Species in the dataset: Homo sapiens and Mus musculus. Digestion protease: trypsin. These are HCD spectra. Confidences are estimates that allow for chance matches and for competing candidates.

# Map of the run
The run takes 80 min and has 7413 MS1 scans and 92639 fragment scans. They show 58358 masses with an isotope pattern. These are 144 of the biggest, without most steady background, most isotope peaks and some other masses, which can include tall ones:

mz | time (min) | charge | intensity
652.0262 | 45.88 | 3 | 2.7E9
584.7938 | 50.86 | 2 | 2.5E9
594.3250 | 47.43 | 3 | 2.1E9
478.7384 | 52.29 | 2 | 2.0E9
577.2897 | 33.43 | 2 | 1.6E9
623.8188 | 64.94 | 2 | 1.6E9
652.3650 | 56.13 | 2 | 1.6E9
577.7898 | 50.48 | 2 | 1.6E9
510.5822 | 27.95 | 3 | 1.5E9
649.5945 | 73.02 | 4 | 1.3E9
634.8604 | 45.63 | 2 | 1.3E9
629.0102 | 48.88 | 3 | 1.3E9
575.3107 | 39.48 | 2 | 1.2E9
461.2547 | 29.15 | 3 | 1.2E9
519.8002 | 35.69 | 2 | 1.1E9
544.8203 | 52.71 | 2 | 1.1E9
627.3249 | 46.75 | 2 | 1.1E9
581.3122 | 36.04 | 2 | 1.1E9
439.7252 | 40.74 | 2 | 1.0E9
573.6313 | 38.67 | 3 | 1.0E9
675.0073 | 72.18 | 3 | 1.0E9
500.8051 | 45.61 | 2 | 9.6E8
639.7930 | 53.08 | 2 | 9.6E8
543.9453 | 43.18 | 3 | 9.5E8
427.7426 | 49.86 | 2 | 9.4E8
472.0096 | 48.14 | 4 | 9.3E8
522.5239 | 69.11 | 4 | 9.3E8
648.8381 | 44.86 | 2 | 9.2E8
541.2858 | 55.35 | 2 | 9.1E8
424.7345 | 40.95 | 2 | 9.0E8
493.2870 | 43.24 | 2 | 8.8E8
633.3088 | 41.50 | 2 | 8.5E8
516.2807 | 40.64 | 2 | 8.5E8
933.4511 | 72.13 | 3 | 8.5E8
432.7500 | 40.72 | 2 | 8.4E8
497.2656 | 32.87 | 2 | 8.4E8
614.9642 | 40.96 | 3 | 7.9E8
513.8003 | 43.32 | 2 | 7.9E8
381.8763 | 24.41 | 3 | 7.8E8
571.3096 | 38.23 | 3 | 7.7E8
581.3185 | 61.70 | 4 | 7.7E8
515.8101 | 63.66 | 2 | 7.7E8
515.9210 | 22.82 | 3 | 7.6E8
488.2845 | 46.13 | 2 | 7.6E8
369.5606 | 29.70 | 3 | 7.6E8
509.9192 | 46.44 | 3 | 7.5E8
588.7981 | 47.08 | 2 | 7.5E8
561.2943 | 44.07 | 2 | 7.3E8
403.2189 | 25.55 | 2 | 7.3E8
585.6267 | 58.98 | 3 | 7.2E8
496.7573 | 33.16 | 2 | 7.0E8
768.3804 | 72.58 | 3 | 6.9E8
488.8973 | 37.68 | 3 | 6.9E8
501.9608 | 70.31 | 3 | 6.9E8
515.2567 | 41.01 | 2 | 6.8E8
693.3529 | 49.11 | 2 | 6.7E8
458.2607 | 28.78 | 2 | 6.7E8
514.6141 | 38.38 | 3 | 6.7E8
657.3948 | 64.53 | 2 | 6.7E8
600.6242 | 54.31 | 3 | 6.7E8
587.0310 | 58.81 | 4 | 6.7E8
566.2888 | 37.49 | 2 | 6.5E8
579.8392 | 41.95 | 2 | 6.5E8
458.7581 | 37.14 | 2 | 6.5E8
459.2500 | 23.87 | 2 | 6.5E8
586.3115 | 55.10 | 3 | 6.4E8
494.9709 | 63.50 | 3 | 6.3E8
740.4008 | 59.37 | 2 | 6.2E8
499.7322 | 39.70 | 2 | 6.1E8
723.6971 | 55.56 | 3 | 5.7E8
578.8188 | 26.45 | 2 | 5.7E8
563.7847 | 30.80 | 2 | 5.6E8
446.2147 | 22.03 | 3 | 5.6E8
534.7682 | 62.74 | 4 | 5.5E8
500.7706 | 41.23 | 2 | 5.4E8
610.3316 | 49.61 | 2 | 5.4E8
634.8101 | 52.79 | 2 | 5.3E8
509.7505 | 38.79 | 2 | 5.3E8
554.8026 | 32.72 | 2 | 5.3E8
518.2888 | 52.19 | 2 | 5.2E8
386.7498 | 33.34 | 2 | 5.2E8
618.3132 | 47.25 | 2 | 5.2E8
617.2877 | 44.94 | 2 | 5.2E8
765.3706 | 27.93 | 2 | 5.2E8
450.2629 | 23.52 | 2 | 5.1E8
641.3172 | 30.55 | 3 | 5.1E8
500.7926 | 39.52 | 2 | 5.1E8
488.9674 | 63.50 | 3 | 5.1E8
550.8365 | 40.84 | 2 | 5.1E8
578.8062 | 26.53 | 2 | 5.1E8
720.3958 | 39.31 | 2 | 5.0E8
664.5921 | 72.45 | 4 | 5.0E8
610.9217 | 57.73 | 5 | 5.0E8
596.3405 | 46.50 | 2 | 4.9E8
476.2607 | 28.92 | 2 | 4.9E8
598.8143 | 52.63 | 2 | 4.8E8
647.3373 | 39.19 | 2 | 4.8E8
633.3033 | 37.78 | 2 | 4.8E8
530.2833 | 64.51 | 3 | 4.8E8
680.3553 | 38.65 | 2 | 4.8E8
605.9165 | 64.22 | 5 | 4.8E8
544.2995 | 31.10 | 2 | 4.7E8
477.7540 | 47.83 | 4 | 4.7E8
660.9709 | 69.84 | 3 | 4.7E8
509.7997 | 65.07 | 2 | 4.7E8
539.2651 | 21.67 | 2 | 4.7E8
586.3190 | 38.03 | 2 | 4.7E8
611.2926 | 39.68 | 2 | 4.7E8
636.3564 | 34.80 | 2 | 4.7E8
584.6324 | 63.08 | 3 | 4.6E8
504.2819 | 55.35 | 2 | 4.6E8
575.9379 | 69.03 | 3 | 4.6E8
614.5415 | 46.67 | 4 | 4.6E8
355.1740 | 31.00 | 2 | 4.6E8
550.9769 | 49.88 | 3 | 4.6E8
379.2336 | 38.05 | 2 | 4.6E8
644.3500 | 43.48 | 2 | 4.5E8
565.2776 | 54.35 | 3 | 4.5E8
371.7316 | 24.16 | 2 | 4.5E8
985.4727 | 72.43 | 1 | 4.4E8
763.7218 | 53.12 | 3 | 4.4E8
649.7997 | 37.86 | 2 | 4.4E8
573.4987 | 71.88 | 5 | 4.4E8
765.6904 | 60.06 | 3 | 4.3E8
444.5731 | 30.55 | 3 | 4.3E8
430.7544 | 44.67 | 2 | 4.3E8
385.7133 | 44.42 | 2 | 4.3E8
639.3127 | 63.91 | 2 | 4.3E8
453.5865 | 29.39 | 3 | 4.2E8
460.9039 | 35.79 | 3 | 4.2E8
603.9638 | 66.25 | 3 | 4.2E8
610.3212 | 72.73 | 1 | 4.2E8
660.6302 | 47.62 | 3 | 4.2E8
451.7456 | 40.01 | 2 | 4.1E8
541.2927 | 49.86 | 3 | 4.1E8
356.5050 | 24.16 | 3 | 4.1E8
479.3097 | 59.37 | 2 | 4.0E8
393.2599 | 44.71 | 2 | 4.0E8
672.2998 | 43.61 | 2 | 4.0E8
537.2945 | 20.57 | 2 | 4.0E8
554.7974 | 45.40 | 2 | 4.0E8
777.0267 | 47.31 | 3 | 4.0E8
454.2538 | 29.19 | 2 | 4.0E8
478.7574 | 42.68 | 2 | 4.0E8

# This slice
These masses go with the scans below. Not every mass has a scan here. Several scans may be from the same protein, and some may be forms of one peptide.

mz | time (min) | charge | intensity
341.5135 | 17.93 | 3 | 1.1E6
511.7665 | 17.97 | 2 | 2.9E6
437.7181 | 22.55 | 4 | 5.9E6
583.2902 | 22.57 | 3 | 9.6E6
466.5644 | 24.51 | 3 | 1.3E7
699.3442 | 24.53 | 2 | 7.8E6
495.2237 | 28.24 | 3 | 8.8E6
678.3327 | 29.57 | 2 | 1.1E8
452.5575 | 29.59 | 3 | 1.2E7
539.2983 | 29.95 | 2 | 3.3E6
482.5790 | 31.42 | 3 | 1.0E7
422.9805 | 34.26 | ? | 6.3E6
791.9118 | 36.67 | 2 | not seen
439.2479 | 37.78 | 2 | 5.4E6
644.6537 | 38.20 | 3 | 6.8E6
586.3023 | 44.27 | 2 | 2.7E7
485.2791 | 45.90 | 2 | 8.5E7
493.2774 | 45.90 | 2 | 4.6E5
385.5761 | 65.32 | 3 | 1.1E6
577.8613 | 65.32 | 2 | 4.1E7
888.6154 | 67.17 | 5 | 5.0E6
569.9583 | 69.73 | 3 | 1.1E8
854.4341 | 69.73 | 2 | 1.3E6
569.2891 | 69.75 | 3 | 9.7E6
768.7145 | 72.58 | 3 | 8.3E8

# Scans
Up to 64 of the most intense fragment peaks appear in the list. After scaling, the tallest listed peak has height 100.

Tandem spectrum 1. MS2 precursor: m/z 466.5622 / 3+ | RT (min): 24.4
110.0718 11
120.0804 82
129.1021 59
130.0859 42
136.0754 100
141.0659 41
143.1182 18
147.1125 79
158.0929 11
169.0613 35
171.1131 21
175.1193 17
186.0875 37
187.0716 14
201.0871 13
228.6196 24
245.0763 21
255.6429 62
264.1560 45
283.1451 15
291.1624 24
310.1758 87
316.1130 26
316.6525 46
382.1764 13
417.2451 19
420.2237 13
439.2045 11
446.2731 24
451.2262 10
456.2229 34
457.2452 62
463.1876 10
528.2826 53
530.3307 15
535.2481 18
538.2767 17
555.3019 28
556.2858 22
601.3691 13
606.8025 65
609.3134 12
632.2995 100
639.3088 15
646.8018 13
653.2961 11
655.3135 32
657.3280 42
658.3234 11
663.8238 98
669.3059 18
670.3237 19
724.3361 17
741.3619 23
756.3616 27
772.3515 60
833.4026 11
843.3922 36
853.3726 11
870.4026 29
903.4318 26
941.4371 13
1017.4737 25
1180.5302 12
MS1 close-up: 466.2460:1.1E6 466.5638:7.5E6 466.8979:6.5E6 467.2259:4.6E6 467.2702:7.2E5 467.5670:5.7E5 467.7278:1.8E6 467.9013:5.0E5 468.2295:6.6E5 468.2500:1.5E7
Best match: ANNRVADEAFYK
Posterior probability: 0.90
Source protein: Clathrin light chain A (Clta, O08585)
Matched peaks: 120.0804 immonium F; 129.1021 y1-H2O; 130.0859 y1-NH3; 136.0754 immonium Y; 143.1182 int(VA-CO); 147.1125 y1; 158.0929 a2; 169.0613 b2-NH3; 171.1131 int(VA); 186.0875 b2; 187.0716 int(AD); 201.0871 int(EA); 228.6196 b4^2; 245.0763 int(DE); 310.1758 y2; 316.1130 int(ADE); 382.1764 int(AFY); 439.2045 b4-NH3; 457.2452 y3; 528.2826 y4; 538.2767 b5-NH3; 555.3019 b5; 606.8025 y10^2; 609.3134 b6-NH3; 639.3088 y5-H2O; 655.3135 y11-NH3^2; 657.3280 y5; 663.8238 y11^2; 724.3361 b7-NH3; 741.3619 b7; 772.3515 y6; 843.3922 y7; 853.3726 b8-NH3; 870.4026 b8; 941.4371 b9

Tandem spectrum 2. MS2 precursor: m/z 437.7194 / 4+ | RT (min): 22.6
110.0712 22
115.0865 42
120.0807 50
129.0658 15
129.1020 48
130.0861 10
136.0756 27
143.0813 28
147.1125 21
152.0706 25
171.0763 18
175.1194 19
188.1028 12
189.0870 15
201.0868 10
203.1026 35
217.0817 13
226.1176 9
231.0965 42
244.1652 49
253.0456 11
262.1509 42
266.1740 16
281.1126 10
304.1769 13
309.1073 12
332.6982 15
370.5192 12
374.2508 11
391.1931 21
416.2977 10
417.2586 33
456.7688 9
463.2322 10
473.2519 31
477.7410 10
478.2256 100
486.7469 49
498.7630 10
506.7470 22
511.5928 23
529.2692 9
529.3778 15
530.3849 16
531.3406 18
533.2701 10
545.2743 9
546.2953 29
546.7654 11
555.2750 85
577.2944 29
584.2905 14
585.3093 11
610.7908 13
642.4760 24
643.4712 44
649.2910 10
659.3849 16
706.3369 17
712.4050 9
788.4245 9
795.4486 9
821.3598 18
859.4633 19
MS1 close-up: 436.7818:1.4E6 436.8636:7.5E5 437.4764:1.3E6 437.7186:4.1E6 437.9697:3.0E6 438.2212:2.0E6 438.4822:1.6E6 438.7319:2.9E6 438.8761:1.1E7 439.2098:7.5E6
Best match: NTDAVRAAKDEVSESR
Posterior probability: 0.99
Source protein: Neurofilament light polypeptide (Nefl, P08551)
Matched peaks: 175.1194 y1; 188.1028 a2; 262.1509 y2; 391.1931 y3; 473.2519 y13^3; 478.2256 y4; 511.5928 y14^3; 545.2743 y15^3; 577.2944 y5; 706.3369 y6; 821.3598 y7

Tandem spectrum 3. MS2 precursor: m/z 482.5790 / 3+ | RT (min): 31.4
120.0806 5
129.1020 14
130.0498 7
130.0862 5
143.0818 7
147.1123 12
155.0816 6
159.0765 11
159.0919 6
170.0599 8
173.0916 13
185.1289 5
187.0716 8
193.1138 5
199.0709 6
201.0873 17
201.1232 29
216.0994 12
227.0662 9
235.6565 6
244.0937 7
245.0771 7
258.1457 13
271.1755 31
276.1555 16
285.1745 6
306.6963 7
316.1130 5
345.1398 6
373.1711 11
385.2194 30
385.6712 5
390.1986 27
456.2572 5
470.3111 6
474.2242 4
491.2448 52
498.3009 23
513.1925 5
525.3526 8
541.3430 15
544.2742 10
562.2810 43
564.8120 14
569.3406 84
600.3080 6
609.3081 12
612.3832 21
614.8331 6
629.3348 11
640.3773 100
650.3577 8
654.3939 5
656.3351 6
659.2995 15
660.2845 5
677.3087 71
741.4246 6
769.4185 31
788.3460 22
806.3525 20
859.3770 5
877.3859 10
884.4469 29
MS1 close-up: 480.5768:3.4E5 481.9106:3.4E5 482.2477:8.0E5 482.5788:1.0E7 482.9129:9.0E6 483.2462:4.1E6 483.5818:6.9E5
Best match: DLRLAAEDATNEK
Posterior probability: 0.99
Source protein: Neurofilament light polypeptide (Nefl, P08551)
Matched peaks: 129.1020 y1-H2O; 130.0862 y1-NH3; 143.0818 int(AA); 147.1123 y1; 155.0816 int(AT-H2O); 159.0765 int(DA-CO); 173.0916 int(AT); 185.1289 int(LA); 187.0716 int(DA); 193.1138 b3^2; 201.0873 int(AE); 201.1232 a2; 216.0994 int(TN); 227.0662 int(ED-H2O); 244.0937 int(NE); 245.0771 int(ED); 258.1457 y2-H2O; 276.1555 y2; 285.1745 b5^2; 316.1130 int(AED); 345.1398 int(TNE); 373.1711 y3-NH3; 385.2194 b3; 390.1986 y3; 470.3111 a4; 474.2242 y4-NH3; 491.2448 y4; 498.3009 b4; 541.3430 a5; 544.2742 y5-H2O; 562.2810 y5; 569.3406 b5; 600.3080 y11-H2O^2; 609.3081 y11^2; 612.3832 a6; 640.3773 b6; 659.2995 y6-H2O; 660.2845 y6-NH3; 677.3087 y6; 741.4246 a7; 769.4185 b7; 788.3460 y7-H2O; 806.3525 y7; 859.3770 y8-H2O; 877.3859 y8; 884.4469 b8

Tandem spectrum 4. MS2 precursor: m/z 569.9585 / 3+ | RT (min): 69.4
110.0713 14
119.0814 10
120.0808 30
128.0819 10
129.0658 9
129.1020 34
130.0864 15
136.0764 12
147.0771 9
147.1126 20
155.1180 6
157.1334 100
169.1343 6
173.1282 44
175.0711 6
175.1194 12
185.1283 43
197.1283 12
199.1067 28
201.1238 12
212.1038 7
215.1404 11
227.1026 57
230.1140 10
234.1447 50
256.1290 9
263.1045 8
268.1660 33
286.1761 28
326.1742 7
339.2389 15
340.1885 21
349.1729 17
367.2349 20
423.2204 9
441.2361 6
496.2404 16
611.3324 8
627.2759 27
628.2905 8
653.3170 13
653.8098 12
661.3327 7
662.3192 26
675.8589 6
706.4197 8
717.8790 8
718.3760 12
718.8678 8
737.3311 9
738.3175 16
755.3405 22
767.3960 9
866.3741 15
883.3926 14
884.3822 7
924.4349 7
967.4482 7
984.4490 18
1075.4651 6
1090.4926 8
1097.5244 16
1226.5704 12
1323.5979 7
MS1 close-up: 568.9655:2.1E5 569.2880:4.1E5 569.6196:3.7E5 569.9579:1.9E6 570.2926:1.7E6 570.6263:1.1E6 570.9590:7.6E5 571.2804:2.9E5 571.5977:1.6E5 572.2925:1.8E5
Best match: ALTVPELTQQMFDSK
Posterior probability: 0.99
Source protein: Tubulin beta-2A chain (Tubb2a, Q7TMM9) (or a close relative)
Matched peaks: 120.0808 immonium F; 129.1020 y1-H2O; 130.0864 y1-NH3; 147.1126 y1; 157.1334 a2; 169.1343 int(VP-CO); 173.1282 int(TV-CO); 185.1283 b2; 197.1283 int(VP); 199.1067 int(PE-CO); 201.1238 int(TV); 212.1038 int(TQ-H2O); 215.1404 int(LT); 227.1026 int(PE); 230.1140 int(TQ); 234.1447 y2; 263.1045 int(FD); 268.1660 b3-H2O; 286.1761 b3; 340.1885 int(PEL); 349.1729 y3; 367.2349 b4-H2O; 441.2361 int(PELT); 496.2404 y4; 611.3324 b6; 627.2759 y5; 653.3170 y11-H2O^2; 653.8098 y11-NH3^2; 662.3192 y11^2; 706.4197 b7-H2O; 737.3311 y6-H2O; 738.3175 y6-NH3; 755.3405 y6; 866.3741 y7-NH3; 883.3926 y7; 984.4490 y8; 1097.5244 y9; 1226.5704 y10

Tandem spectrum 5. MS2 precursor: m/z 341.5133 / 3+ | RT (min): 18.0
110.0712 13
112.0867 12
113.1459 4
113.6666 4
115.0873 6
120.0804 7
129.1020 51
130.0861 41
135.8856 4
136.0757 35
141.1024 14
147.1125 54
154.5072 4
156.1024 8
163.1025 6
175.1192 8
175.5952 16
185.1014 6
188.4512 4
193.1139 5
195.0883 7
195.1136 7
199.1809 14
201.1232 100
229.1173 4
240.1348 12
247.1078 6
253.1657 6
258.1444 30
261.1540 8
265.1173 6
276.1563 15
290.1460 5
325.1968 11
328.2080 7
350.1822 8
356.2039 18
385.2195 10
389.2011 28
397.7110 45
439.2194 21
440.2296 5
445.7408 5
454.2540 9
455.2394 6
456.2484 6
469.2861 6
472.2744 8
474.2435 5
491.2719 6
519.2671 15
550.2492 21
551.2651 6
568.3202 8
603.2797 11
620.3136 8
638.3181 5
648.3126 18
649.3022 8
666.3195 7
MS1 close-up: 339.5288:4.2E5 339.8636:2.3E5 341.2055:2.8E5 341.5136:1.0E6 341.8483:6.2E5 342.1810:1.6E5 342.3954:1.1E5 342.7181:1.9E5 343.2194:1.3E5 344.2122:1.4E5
Best match: DIRAQYEK
Posterior probability: 0.99
Source protein: Neurofilament light polypeptide (Nefl, P08551)
Matched peaks: 112.0867 immonium R-NH3; 129.1020 y1-H2O; 130.0861 y1-NH3; 136.0757 immonium Y; 147.1125 y1; 193.1139 b3^2; 201.1232 a2; 229.1173 b2; 258.1444 y2-H2O; 276.1563 y2; 356.2039 int(RAQ); 385.2195 b3; 389.2011 y6-NH3^2; 397.7110 y6^2; 439.2194 y3; 445.7408 y7-NH3^2; 454.2540 y7^2; 469.2861 int(IRAQ); 519.2671 int(RAQY); 550.2492 y4-NH3; 620.3136 y5-H2O; 638.3181 y5

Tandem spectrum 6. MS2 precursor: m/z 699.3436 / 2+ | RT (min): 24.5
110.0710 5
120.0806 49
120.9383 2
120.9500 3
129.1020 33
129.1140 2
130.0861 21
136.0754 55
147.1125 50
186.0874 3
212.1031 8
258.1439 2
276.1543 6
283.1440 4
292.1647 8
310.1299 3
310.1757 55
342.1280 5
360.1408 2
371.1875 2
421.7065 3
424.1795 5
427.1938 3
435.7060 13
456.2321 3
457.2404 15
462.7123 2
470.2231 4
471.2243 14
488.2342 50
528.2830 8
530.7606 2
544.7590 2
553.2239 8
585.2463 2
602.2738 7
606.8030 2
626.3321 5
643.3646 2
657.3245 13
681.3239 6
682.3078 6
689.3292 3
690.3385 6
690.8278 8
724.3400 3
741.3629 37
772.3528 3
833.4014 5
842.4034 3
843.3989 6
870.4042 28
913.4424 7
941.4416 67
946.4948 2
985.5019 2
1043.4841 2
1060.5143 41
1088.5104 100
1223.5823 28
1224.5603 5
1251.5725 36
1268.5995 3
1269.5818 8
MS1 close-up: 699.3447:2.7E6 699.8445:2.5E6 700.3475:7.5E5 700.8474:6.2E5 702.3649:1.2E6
The same neutral mass as scan 1, at another charge and at about the same time. The peaks in common include scan 1's b9, y1, y2, y3, y4, y5, y6 and y10^2.
Best match: ANNRVADEAFYK
Posterior probability: 0.99
Source protein: Clathrin light chain A (Clta, O08585)
Matched peaks: 120.0806 immonium F; 129.1020 y1-H2O; 129.1140 immonium R; 130.0861 y1-NH3; 136.0754 immonium Y; 147.1125 y1; 186.0874 b2; 292.1647 y2-H2O; 310.1757 y2; 371.1875 b7^2; 427.1938 b8-NH3^2; 435.7060 b8^2; 456.2321 b4; 457.2404 y3; 462.7123 b9-NH3^2; 471.2243 b9^2; 528.2830 y4; 544.7590 b10^2; 606.8030 y10^2; 626.3321 b6; 657.3245 y5; 690.3385 parent-H2O^2; 690.8278 parent-NH3^2; 724.3400 b7-NH3; 741.3629 b7; 772.3528 y6; 870.4042 b8; 913.4424 a9; 941.4416 b9; 1060.5143 a10; 1088.5104 b10; 1223.5823 a11; 1251.5725 b11

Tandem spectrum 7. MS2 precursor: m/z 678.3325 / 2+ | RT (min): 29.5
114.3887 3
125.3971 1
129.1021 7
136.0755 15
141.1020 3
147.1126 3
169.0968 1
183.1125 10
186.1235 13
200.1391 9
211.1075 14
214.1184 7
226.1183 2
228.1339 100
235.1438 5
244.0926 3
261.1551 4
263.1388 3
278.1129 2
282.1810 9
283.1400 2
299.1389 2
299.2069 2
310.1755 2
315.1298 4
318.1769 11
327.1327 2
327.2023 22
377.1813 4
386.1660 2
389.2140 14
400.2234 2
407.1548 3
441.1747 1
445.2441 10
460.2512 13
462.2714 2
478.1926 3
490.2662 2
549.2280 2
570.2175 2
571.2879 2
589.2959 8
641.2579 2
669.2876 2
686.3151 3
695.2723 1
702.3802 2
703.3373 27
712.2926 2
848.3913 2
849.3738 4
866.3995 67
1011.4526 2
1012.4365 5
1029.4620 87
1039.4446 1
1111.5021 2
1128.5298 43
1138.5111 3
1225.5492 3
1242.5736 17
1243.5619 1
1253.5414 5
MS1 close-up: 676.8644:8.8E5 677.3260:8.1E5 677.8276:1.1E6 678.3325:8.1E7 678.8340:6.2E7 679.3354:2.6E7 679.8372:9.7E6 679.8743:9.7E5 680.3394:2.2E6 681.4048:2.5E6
Best match: INVYYNEAAGNK
Posterior probability: 0.99
Source protein: Tubulin beta-2A chain (Tubb2a, Q7TMM9)
Matched peaks: 129.1021 y1-H2O; 136.0755 immonium Y; 147.1126 y1; 186.1235 int(NV-CO); 200.1391 a2; 211.1075 b2-NH3; 214.1184 int(NV); 228.1339 b2; 235.1438 int(VY-CO); 244.0926 int(NE); 261.1551 y2; 263.1388 int(VY); 278.1129 int(YN); 299.1389 int(YY-CO); 299.2069 a3; 310.1755 b3-NH3; 315.1298 int(NEA); 318.1769 y3; 327.1327 int(YY); 327.2023 b3; 377.1813 int(NVY); 386.1660 int(NEAA); 389.2140 y4; 407.1548 int(YNE); 441.1747 int(YYN); 460.2512 y5; 462.2714 a4; 478.1926 int(YNEA); 490.2662 b4; 570.2175 int(YYNE); 571.2879 y6-H2O; 589.2959 y6; 686.3151 y7-NH3; 703.3373 y7; 848.3913 y8-H2O; 849.3738 y8-NH3; 866.3995 y8; 1011.4526 y9-H2O; 1012.4365 y9-NH3; 1029.4620 y9; 1111.5021 y10-NH3; 1128.5298 y10; 1225.5492 y11-NH3; 1242.5736 y11

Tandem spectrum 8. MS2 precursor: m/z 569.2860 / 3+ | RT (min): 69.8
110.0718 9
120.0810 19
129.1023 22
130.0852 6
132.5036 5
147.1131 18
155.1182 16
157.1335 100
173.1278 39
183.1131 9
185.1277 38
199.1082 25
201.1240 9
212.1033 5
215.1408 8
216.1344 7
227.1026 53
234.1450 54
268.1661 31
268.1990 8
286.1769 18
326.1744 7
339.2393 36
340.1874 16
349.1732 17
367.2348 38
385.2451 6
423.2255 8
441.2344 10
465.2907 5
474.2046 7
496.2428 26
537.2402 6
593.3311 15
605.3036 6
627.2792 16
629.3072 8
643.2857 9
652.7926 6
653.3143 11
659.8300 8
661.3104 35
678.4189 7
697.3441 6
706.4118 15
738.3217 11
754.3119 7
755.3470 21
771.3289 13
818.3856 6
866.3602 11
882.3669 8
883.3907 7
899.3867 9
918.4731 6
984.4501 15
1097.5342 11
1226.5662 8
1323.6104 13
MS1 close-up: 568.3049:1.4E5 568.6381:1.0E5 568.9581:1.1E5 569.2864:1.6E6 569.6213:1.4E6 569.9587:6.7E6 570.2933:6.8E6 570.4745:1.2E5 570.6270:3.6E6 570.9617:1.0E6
Against scan 4, this peptide measures about 2.02 Da lighter. Recurring here: that scan's b2, b3, y1, y2, y3 and y4. Shifted by that mass, divided by the ion's charge: scan 4's y11^2 to 661.3104.
Best match: ALTVPE[-18.0106]LTQQM[+15.9949]FDSK
Posterior probability: 0.60
Next best: ALTVP[+15.9949]E[-18.0106]LTQQMFDSK (prob. 0.15); ALTVPELT[-18.0106]QQM[+15.9949]FDSK (prob. 0.10)
The peaks do not settle the modification site.
Source protein: Tubulin beta-2A chain (Tubb2a, Q7TMM9) (or a close relative)
Matched peaks for the leading candidate: 120.0810 immonium F; 129.1023 y1-H2O; 130.0852 y1-NH3; 147.1131 y1; 157.1335 a2; 173.1278 int(TV-CO); 183.1131 int(TV-H2O); 185.1277 b2; 201.1240 int(TV); 215.1408 int(LT); 216.1344 y2-H2O; 234.1450 y2; 268.1661 b3-H2O; 286.1769 b3; 326.1744 int(E[-18.0106]LT); 349.1732 y3; 367.2348 b4-H2O; 385.2451 b4; 423.2255 int(PE[-18.0106]LT); 496.2428 y4; 593.3311 b6; 629.3072 y11-CH4SO^2; 643.2857 y5; 652.7926 y11-NH3^2; 661.3104 y11^2; 678.4189 a7; 706.4118 b7; 754.3119 y6-NH3; 771.3289 y6; 882.3669 y7-NH3; 899.3867 y7

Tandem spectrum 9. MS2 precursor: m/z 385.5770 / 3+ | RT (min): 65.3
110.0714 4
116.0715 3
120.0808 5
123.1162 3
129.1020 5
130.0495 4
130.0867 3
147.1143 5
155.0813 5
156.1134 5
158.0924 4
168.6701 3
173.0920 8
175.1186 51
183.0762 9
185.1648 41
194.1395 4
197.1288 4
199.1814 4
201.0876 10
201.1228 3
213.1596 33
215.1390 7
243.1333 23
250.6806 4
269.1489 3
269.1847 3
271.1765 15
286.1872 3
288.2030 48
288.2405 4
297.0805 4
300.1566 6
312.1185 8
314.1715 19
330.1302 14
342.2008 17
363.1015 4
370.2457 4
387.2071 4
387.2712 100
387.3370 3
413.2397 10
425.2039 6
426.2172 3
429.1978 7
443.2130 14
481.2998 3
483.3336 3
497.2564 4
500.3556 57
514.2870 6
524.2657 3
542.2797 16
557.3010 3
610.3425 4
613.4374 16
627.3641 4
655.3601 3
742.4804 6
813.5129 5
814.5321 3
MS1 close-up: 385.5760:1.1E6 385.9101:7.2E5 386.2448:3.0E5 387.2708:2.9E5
Best match: VLEAELLVLR
Posterior probability: 0.99
Source protein: Neurofilament light polypeptide (Nefl, P08551)
Matched peaks: 158.0924 y1-NH3; 173.0920 int(EA-CO); 175.1186 y1; 183.0762 int(EA-H2O); 185.1648 a2; 194.1395 y3^2; 201.0876 int(EA); 213.1596 b2; 215.1390 int(LE-CO); 243.1333 int(LE); 250.6806 y4^2; 271.1765 y2-NH3; 288.2030 y2; 312.1185 int(EAE-H2O); 314.1715 int(LEA); 330.1302 int(EAE); 342.2008 b3; 370.2457 y3-NH3; 387.2712 y3; 413.2397 b4; 443.2130 int(LEAE); 483.3336 y4-NH3; 500.3556 y4; 514.2870 a5; 524.2657 b5-H2O; 542.2797 b5; 613.4374 y5; 655.3601 b6; 742.4804 y6; 813.5129 y7

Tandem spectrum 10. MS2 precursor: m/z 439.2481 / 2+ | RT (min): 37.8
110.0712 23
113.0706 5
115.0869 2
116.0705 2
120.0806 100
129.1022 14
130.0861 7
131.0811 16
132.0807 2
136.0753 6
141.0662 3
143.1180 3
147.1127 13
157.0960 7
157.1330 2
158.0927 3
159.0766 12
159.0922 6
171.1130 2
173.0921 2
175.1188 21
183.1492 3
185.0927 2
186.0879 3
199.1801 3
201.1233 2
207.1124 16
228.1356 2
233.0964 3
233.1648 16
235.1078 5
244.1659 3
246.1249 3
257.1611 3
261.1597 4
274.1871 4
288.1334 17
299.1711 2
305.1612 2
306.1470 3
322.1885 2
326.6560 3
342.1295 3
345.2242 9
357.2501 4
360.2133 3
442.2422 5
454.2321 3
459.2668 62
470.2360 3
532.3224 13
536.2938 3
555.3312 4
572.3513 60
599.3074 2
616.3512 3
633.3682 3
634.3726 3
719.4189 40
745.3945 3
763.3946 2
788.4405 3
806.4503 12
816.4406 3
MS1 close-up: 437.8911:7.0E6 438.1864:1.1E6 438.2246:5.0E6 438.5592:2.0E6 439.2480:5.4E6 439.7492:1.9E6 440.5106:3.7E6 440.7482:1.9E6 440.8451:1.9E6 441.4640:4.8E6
Best match: ASFLNAVR
Posterior probability: 0.99
Source protein: Evolutionarily conserved signaling intermediate in Toll pathway, mitochondrial (Ecsit, Q9QZH6)
Matched peaks: 120.0806 immonium F; 131.0811 a2; 141.0662 b2-H2O; 143.1180 int(AV-CO); 158.0927 y1-NH3; 159.0766 b2; 171.1130 int(AV); 175.1188 y1; 186.0879 int(NA); 207.1124 int(SF-CO); 228.1356 int(LN); 233.1648 int(FL-CO); 235.1078 int(SF); 257.1611 y2-NH3; 261.1597 int(FL); 274.1871 y2; 288.1334 b3-H2O; 299.1711 int(LNA); 306.1470 b3; 345.2242 y3; 360.2133 y6^2; 442.2422 y4-NH3; 459.2668 y4; 572.3513 y5; 719.4189 y6; 788.4405 y7-H2O; 806.4503 y7

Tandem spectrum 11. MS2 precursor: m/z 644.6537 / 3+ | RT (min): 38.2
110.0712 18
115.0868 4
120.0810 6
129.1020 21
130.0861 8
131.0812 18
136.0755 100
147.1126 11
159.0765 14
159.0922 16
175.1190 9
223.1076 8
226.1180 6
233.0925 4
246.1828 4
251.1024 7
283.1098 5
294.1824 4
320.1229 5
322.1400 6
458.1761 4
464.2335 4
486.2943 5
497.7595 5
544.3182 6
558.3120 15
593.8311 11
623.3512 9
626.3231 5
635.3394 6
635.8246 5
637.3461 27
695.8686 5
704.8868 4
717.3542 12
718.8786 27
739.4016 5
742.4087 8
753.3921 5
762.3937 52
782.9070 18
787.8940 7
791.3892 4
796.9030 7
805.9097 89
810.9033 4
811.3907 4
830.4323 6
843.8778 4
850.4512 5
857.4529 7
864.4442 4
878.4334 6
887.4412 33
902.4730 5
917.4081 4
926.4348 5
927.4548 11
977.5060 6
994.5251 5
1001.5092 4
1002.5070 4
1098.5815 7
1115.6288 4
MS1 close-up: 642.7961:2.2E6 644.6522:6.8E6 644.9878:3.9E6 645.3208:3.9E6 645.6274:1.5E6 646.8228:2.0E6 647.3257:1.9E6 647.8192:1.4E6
Best match: SAYSSYSAPVS[+27.9949]SSLSVRR
Posterior probability: 0.10
Next best: SAYSSYSAPVSS[+27.9949]SLSVRR (prob. 0.10); SAYSSYSAPVSSS[+27.9949]LSVRR (prob. 0.10); SAYSSYSAPVSSSLS[+27.9949]VRR (prob. 0.10)
The peaks do not settle the modification site.
Source protein: Neurofilament light polypeptide (Nefl, P08551), if the peptide is right
Matched peaks for the leading candidate: 131.0812 a2; 136.0755 immonium Y; 159.0765 b2; 175.1190 y1; 223.1076 int(YS-CO); 233.0925 int(YS-H2O); 251.1024 int(YS); 322.1400 b3; 558.3120 y10^2; 593.8311 y11^2; 637.3461 y12^2; 718.8786 y13^2; 753.3921 y14-H2O^2; 762.3937 y14^2; 796.9030 y15-H2O^2; 805.9097 y15^2; 878.4334 y16-H2O^2; 887.4412 y16^2; 902.4730 y8-NH3; 1098.5815 y10-NH3

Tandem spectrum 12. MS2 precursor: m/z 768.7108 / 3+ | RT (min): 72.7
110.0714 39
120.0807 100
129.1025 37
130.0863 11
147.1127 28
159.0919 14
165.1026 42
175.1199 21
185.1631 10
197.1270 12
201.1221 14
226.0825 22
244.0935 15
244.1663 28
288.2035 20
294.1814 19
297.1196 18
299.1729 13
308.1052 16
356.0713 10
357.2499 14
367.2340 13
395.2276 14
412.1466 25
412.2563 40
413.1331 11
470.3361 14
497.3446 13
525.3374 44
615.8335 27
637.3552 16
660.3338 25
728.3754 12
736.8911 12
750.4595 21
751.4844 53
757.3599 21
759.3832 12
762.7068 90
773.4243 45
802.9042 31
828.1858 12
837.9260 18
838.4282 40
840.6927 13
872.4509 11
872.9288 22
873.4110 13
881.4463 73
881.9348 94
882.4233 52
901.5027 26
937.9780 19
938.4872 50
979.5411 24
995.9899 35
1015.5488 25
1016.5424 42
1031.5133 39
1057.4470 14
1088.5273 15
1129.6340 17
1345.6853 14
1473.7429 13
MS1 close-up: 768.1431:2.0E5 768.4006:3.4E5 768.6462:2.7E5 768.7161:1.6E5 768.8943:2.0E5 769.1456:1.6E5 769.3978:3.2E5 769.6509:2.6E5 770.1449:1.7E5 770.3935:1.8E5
Best match: QNADISAMQDTIN[+0.9840]KLENELR
Posterior probability: 0.98
Source protein: Neurofilament light polypeptide (Nefl, P08551)
Matched peaks: 175.1199 y1; 201.1221 int(IS); 226.0825 b2-NH3; 244.0935 int(QD); 288.2035 y2; 297.1196 b3-NH3; 412.1466 b4-NH3; 615.8335 y10^2; 660.3338 y5; 728.3754 y12-H2O^2; 757.3599 b14-H2O^2; 762.7068 parent-H2O^3; 773.4243 y6; 802.9042 y13^2; 838.4282 y14^2; 872.9288 y15-H2O^2; 873.4110 y15-NH3^2; 881.9348 y15^2; 901.5027 y7; 938.4872 y16^2; 995.9899 y17^2; 1016.5424 y8; 1031.5133 y18^2; 1088.5273 y19^2; 1129.6340 y9; 1345.6853 y11; 1473.7429 y12

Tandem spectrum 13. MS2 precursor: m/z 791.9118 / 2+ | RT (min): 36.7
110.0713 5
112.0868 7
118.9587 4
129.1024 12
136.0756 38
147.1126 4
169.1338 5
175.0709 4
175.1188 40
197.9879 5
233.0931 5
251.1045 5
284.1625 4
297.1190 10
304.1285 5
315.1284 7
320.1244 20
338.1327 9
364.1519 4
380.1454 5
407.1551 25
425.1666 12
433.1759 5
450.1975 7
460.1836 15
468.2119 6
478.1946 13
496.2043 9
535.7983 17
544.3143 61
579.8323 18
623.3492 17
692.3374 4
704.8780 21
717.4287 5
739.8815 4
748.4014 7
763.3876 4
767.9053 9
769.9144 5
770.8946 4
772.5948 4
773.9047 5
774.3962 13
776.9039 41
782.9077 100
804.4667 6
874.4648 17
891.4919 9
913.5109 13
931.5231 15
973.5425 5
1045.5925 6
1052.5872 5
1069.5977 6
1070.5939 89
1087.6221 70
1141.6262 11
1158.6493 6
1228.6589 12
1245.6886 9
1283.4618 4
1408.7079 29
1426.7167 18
Best match: SSYSAPVSSSLSVRR
Posterior probability: 0.99
Source protein: Neurofilament light polypeptide (Nefl, P08551)
Matched peaks: 112.0868 immonium R-NH3; 136.0756 immonium Y; 175.0709 b2; 175.1188 y1; 233.0931 int(SY-H2O); 251.1045 int(SY); 284.1625 int(PVS); 320.1244 b3-H2O; 338.1327 b3; 407.1551 b4-H2O; 425.1666 b4; 468.2119 a5; 478.1946 b5-H2O; 496.2043 b5; 535.7983 y10-NH3^2; 544.3143 y10^2; 579.8323 y11^2; 623.3492 y12^2; 704.8780 y13^2; 717.4287 y6; 739.8815 y14-NH3^2; 748.4014 y14^2; 782.9077 parent-H2O^2; 804.4667 y7; 874.4648 y8-NH3; 891.4919 y8; 973.5425 y9-NH3; 1069.5977 y10-H2O; 1070.5939 y10-NH3; 1087.6221 y10; 1141.6262 y11-NH3; 1158.6493 y11; 1228.6589 y12-NH3; 1245.6886 y12; 1408.7079 b14

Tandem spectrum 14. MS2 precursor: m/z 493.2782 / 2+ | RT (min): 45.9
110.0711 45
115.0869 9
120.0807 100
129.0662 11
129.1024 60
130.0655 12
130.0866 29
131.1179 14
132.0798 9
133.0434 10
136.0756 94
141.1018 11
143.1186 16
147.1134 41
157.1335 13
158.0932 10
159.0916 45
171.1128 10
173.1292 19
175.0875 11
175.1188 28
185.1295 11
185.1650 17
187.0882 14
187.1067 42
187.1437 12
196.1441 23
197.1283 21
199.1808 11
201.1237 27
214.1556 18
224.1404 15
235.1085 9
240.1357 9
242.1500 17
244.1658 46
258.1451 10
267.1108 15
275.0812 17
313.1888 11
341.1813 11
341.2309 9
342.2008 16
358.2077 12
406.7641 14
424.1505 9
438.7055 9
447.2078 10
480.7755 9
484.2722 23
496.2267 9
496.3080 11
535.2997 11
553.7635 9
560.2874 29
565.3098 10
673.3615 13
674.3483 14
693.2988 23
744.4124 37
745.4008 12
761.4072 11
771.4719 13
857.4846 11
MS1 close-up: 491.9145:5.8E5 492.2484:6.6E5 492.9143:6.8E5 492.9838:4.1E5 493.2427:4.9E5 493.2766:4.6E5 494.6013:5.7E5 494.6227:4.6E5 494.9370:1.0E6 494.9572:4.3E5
Best match: QLALW[+15.9949]NPK
Posterior probability: 0.90
Source protein: Coronin-1C (Coro1c, Q9WUM4)
Matched peaks: 129.1024 y1-H2O; 130.0866 y1-NH3; 147.1134 y1; 159.0916 immonium W; 214.1556 a2; 224.1404 b2-H2O; 242.1500 b2; 244.1658 y2; 313.1888 b3; 341.1813 y3-NH3; 358.2077 y3; 484.2722 parent-H2O^2; 560.2874 y4; 673.3615 y5; 744.4124 y6; 857.4846 y7

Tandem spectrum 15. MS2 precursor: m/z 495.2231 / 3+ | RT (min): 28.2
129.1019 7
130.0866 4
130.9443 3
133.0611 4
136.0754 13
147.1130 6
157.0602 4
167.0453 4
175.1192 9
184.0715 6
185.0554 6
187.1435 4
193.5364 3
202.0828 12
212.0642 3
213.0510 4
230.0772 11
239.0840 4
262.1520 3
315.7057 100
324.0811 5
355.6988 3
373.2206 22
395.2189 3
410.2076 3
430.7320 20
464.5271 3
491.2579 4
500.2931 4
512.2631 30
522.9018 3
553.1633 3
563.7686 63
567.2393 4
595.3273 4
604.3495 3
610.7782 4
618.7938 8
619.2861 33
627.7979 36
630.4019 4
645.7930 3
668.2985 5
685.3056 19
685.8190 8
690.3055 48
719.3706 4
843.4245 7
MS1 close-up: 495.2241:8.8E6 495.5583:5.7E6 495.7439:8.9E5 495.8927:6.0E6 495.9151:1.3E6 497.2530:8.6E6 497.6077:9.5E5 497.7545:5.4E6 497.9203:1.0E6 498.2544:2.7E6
Best match: NDQCYDDIRVSR
Posterior probability: 0.99
Source protein: Coronin-1C (Coro1c, Q9WUM4)
Matched peaks: 136.0754 immonium Y; 175.1192 y1; 202.0828 a2; 212.0642 b2-H2O; 213.0510 b2-NH3; 230.0772 b2; 262.1520 y2; 315.7057 y5^2; 373.2206 y6^2; 430.7320 y7^2; 500.2931 y4-NH3; 512.2631 y8^2; 563.7686 y9^2; 618.7938 y10-H2O^2; 619.2861 y10-NH3^2; 627.7979 y10^2; 630.4019 y5; 685.3056 y11^2; 843.4245 y7-NH3

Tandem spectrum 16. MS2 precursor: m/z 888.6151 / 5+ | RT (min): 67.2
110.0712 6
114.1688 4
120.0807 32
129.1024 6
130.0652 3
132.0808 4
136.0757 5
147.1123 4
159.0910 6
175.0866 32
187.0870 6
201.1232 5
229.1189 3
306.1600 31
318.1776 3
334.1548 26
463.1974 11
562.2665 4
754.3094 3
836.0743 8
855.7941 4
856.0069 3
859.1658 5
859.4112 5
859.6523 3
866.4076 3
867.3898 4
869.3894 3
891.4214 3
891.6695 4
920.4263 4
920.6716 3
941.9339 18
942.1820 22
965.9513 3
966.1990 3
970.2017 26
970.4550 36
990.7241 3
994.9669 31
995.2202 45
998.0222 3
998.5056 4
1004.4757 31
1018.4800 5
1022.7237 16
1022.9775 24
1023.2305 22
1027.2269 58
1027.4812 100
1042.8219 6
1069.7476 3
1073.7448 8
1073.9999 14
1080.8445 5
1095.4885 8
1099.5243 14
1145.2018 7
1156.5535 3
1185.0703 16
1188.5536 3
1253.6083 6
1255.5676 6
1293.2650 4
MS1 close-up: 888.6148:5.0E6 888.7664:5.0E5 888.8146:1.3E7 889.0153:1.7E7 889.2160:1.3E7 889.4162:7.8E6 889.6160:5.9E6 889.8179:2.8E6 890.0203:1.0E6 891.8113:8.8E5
Relative to scan 7, this peptide measures about 3083.39 Da heavier. Shared peaks include scan 7's y1, y3 and y8.
Best match: FWEVISDEHGIDPTGSYHGDSDLQLERINVYYNEAAGNK
Posterior probability: 0.90
Source protein: Tubulin beta-2A chain (Tubb2a, Q7TMM9)
Matched peaks: 110.0712 immonium H; 120.0807 immonium F; 129.1024 y1-H2O; 136.0757 immonium Y; 147.1123 y1; 159.0910 immonium W; 306.1600 a2; 318.1776 y3; 334.1548 b2; 463.1974 b3; 562.2665 b4; 836.0743 y22^3; 859.4112 b7-H2O; 866.4076 y8; 998.0222 y17^2; 1004.4757 y27^3; 1042.8219 y28^3; 1099.5243 y30^3; 1145.2018 y31^3; 1156.5535 y20^2; 1185.0703 y21^2; 1253.6083 y22^2; 1255.5676 y34^3; 1293.2650 y35^3

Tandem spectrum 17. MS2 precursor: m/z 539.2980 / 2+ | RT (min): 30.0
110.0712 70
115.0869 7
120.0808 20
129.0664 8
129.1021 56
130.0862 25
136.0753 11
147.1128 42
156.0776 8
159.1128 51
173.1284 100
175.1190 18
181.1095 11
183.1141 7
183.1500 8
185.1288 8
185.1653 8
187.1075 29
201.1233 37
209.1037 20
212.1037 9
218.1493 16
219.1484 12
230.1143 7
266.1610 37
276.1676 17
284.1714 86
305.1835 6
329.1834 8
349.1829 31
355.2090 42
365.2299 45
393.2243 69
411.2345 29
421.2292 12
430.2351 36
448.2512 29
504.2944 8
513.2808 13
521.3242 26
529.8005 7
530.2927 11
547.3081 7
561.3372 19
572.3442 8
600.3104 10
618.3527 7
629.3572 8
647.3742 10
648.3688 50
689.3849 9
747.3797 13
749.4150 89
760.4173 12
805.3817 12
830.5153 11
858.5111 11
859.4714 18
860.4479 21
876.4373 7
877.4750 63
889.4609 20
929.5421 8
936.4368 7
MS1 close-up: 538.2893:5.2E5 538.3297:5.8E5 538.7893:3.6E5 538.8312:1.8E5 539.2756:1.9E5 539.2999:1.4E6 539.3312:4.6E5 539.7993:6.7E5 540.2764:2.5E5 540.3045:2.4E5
Best match: SLQTSLVSSR
Posterior probability: 0.99
Source protein: SNW domain-containing protein 1 (Snw1, Q9CSN1)
Matched peaks: 173.1284 a2; 175.1190 y1; 183.1141 b2-H2O; 201.1233 b2; 329.1834 b3; 349.1829 y3; 448.2512 y4; 530.2927 parent-H2O^2; 561.3372 y5; 648.3688 y6; 749.4150 y7; 859.4714 y8-H2O; 860.4479 y8-NH3; 877.4750 y8

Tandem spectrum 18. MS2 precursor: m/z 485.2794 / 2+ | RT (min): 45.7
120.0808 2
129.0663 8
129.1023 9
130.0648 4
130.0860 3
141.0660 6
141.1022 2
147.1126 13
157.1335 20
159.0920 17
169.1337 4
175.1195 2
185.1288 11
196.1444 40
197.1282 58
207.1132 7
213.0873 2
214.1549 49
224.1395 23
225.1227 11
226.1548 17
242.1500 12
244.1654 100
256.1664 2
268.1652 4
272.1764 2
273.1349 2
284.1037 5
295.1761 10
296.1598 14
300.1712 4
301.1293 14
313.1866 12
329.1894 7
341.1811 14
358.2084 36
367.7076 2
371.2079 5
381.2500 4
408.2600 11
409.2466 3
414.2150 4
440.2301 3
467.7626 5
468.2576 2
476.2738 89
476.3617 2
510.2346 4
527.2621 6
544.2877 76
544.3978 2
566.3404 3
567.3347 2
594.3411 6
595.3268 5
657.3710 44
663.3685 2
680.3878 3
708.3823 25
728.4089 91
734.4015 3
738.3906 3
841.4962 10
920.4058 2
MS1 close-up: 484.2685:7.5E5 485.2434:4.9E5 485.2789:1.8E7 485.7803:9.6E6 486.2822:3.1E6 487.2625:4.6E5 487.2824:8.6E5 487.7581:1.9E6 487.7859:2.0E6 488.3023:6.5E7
Relative to scan 14, the neutral mass is about 16.00 Da lighter. The peaks in common include scan 14's b2, b3, y1, y2 and y3. Moved by the same mass: that scan's y4 to 544.2877, y5 to 657.3710, y6 to 728.4089, y7 to 841.4962.
Best match: QLALWNPK
Posterior probability: 0.99
Source protein: Coronin-1C (Coro1c, Q9WUM4)
Matched peaks: 129.1023 y1-H2O; 130.0860 y1-NH3; 147.1126 y1; 157.1335 int(LA-CO); 159.0920 immonium W; 185.1288 int(LA); 214.1549 a2; 224.1395 b2-H2O; 225.1227 b2-NH3; 226.1548 y2-H2O; 242.1500 b2; 244.1654 y2; 272.1764 int(LW-CO); 273.1349 int(WN-CO); 295.1761 b3-H2O; 296.1598 b3-NH3; 300.1712 int(LW); 301.1293 int(WN); 313.1866 b3; 329.1894 y5^2; 341.1811 y3-NH3; 358.2084 y3; 371.2079 int(ALW); 408.2600 b4-H2O; 409.2466 b4-NH3; 414.2150 int(LWN); 476.2738 parent-H2O^2; 527.2621 y4-NH3; 544.2877 y4; 594.3411 b5-H2O; 595.3268 b5-NH3; 657.3710 y5; 708.3823 b6-H2O; 728.4089 y6; 841.4962 y7

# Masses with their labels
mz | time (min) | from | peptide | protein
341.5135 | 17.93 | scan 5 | DIRAQYEK | Nefl
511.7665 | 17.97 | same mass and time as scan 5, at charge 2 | DIRAQYEK | Nefl
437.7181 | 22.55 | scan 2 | NTDAVRAAKDEVSESR | Nefl
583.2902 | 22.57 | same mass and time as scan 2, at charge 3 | NTDAVRAAKDEVSESR | Nefl
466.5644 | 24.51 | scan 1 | ANNRVADEAFYK | Clta
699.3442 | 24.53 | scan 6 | ANNRVADEAFYK | Clta
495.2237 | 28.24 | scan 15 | NDQCYDDIRVSR | Coro1c
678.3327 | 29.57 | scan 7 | INVYYNEAAGNK | Tubb2a
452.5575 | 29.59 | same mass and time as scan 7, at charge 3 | INVYYNEAAGNK | Tubb2a
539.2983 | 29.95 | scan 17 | SLQTSLVSSR | Snw1
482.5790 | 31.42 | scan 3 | DLRLAAEDATNEK | Nefl
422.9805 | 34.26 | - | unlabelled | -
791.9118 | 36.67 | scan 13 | SSYSAPVSSSLSVRR | Nefl
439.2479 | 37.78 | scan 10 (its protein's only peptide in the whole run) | ASFLNAVR | Ecsit (rests on one peptide)
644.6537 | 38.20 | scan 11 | SAYSSYSAPVS[+27.9949]SSLSVRR (only a guess) | Nefl, if the peptide is right
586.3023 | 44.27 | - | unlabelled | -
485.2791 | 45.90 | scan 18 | QLALWNPK | Coro1c
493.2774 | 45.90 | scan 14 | QLALW[+15.9949]NPK | Coro1c
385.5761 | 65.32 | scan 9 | VLEAELLVLR | Nefl
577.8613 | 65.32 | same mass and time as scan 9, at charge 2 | VLEAELLVLR | Nefl
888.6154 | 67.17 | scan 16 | FWEVISDEHGIDPTGSYHGDSDLQLERINVYYNEAAGNK | Tubb2a
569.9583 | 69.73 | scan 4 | ALTVPELTQQMFDSK | Tubb2a (or a close relative)
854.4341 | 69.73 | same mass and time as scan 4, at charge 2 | ALTVPELTQQMFDSK | Tubb2a (or a close relative)
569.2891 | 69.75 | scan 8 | ALTVPE[-18.0106]LTQQM[+15.9949]FDSK (site uncertain) | Tubb2a (or a close relative)
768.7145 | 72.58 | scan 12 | QNADISAMQDTIN[+0.9840]KLENELR | Nefl

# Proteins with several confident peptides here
- Scans 2, 3, 5, 9, 12 and 13: 6 peptides of Neurofilament light polypeptide (Nefl, P08551). These scans cover residues 41-55, 117-126, 145-157, 261-268, 295-310 and 341-360 of its 543 residues. Scan 11 may belong here too.
- Scans 4, 7, 8 and 16: 3 peptides of Tubulin beta-2A chain (Tubb2a, Q7TMM9). These scans cover residues 20-58 and 283-297 of its 445 residues. 1 of the peptides could also come from a close relative.
- Scans 14, 15 and 18: 2 peptides of Coronin-1C (Coro1c, Q9WUM4). These scans cover residues 20-31 and 244-251 of its 474 residues.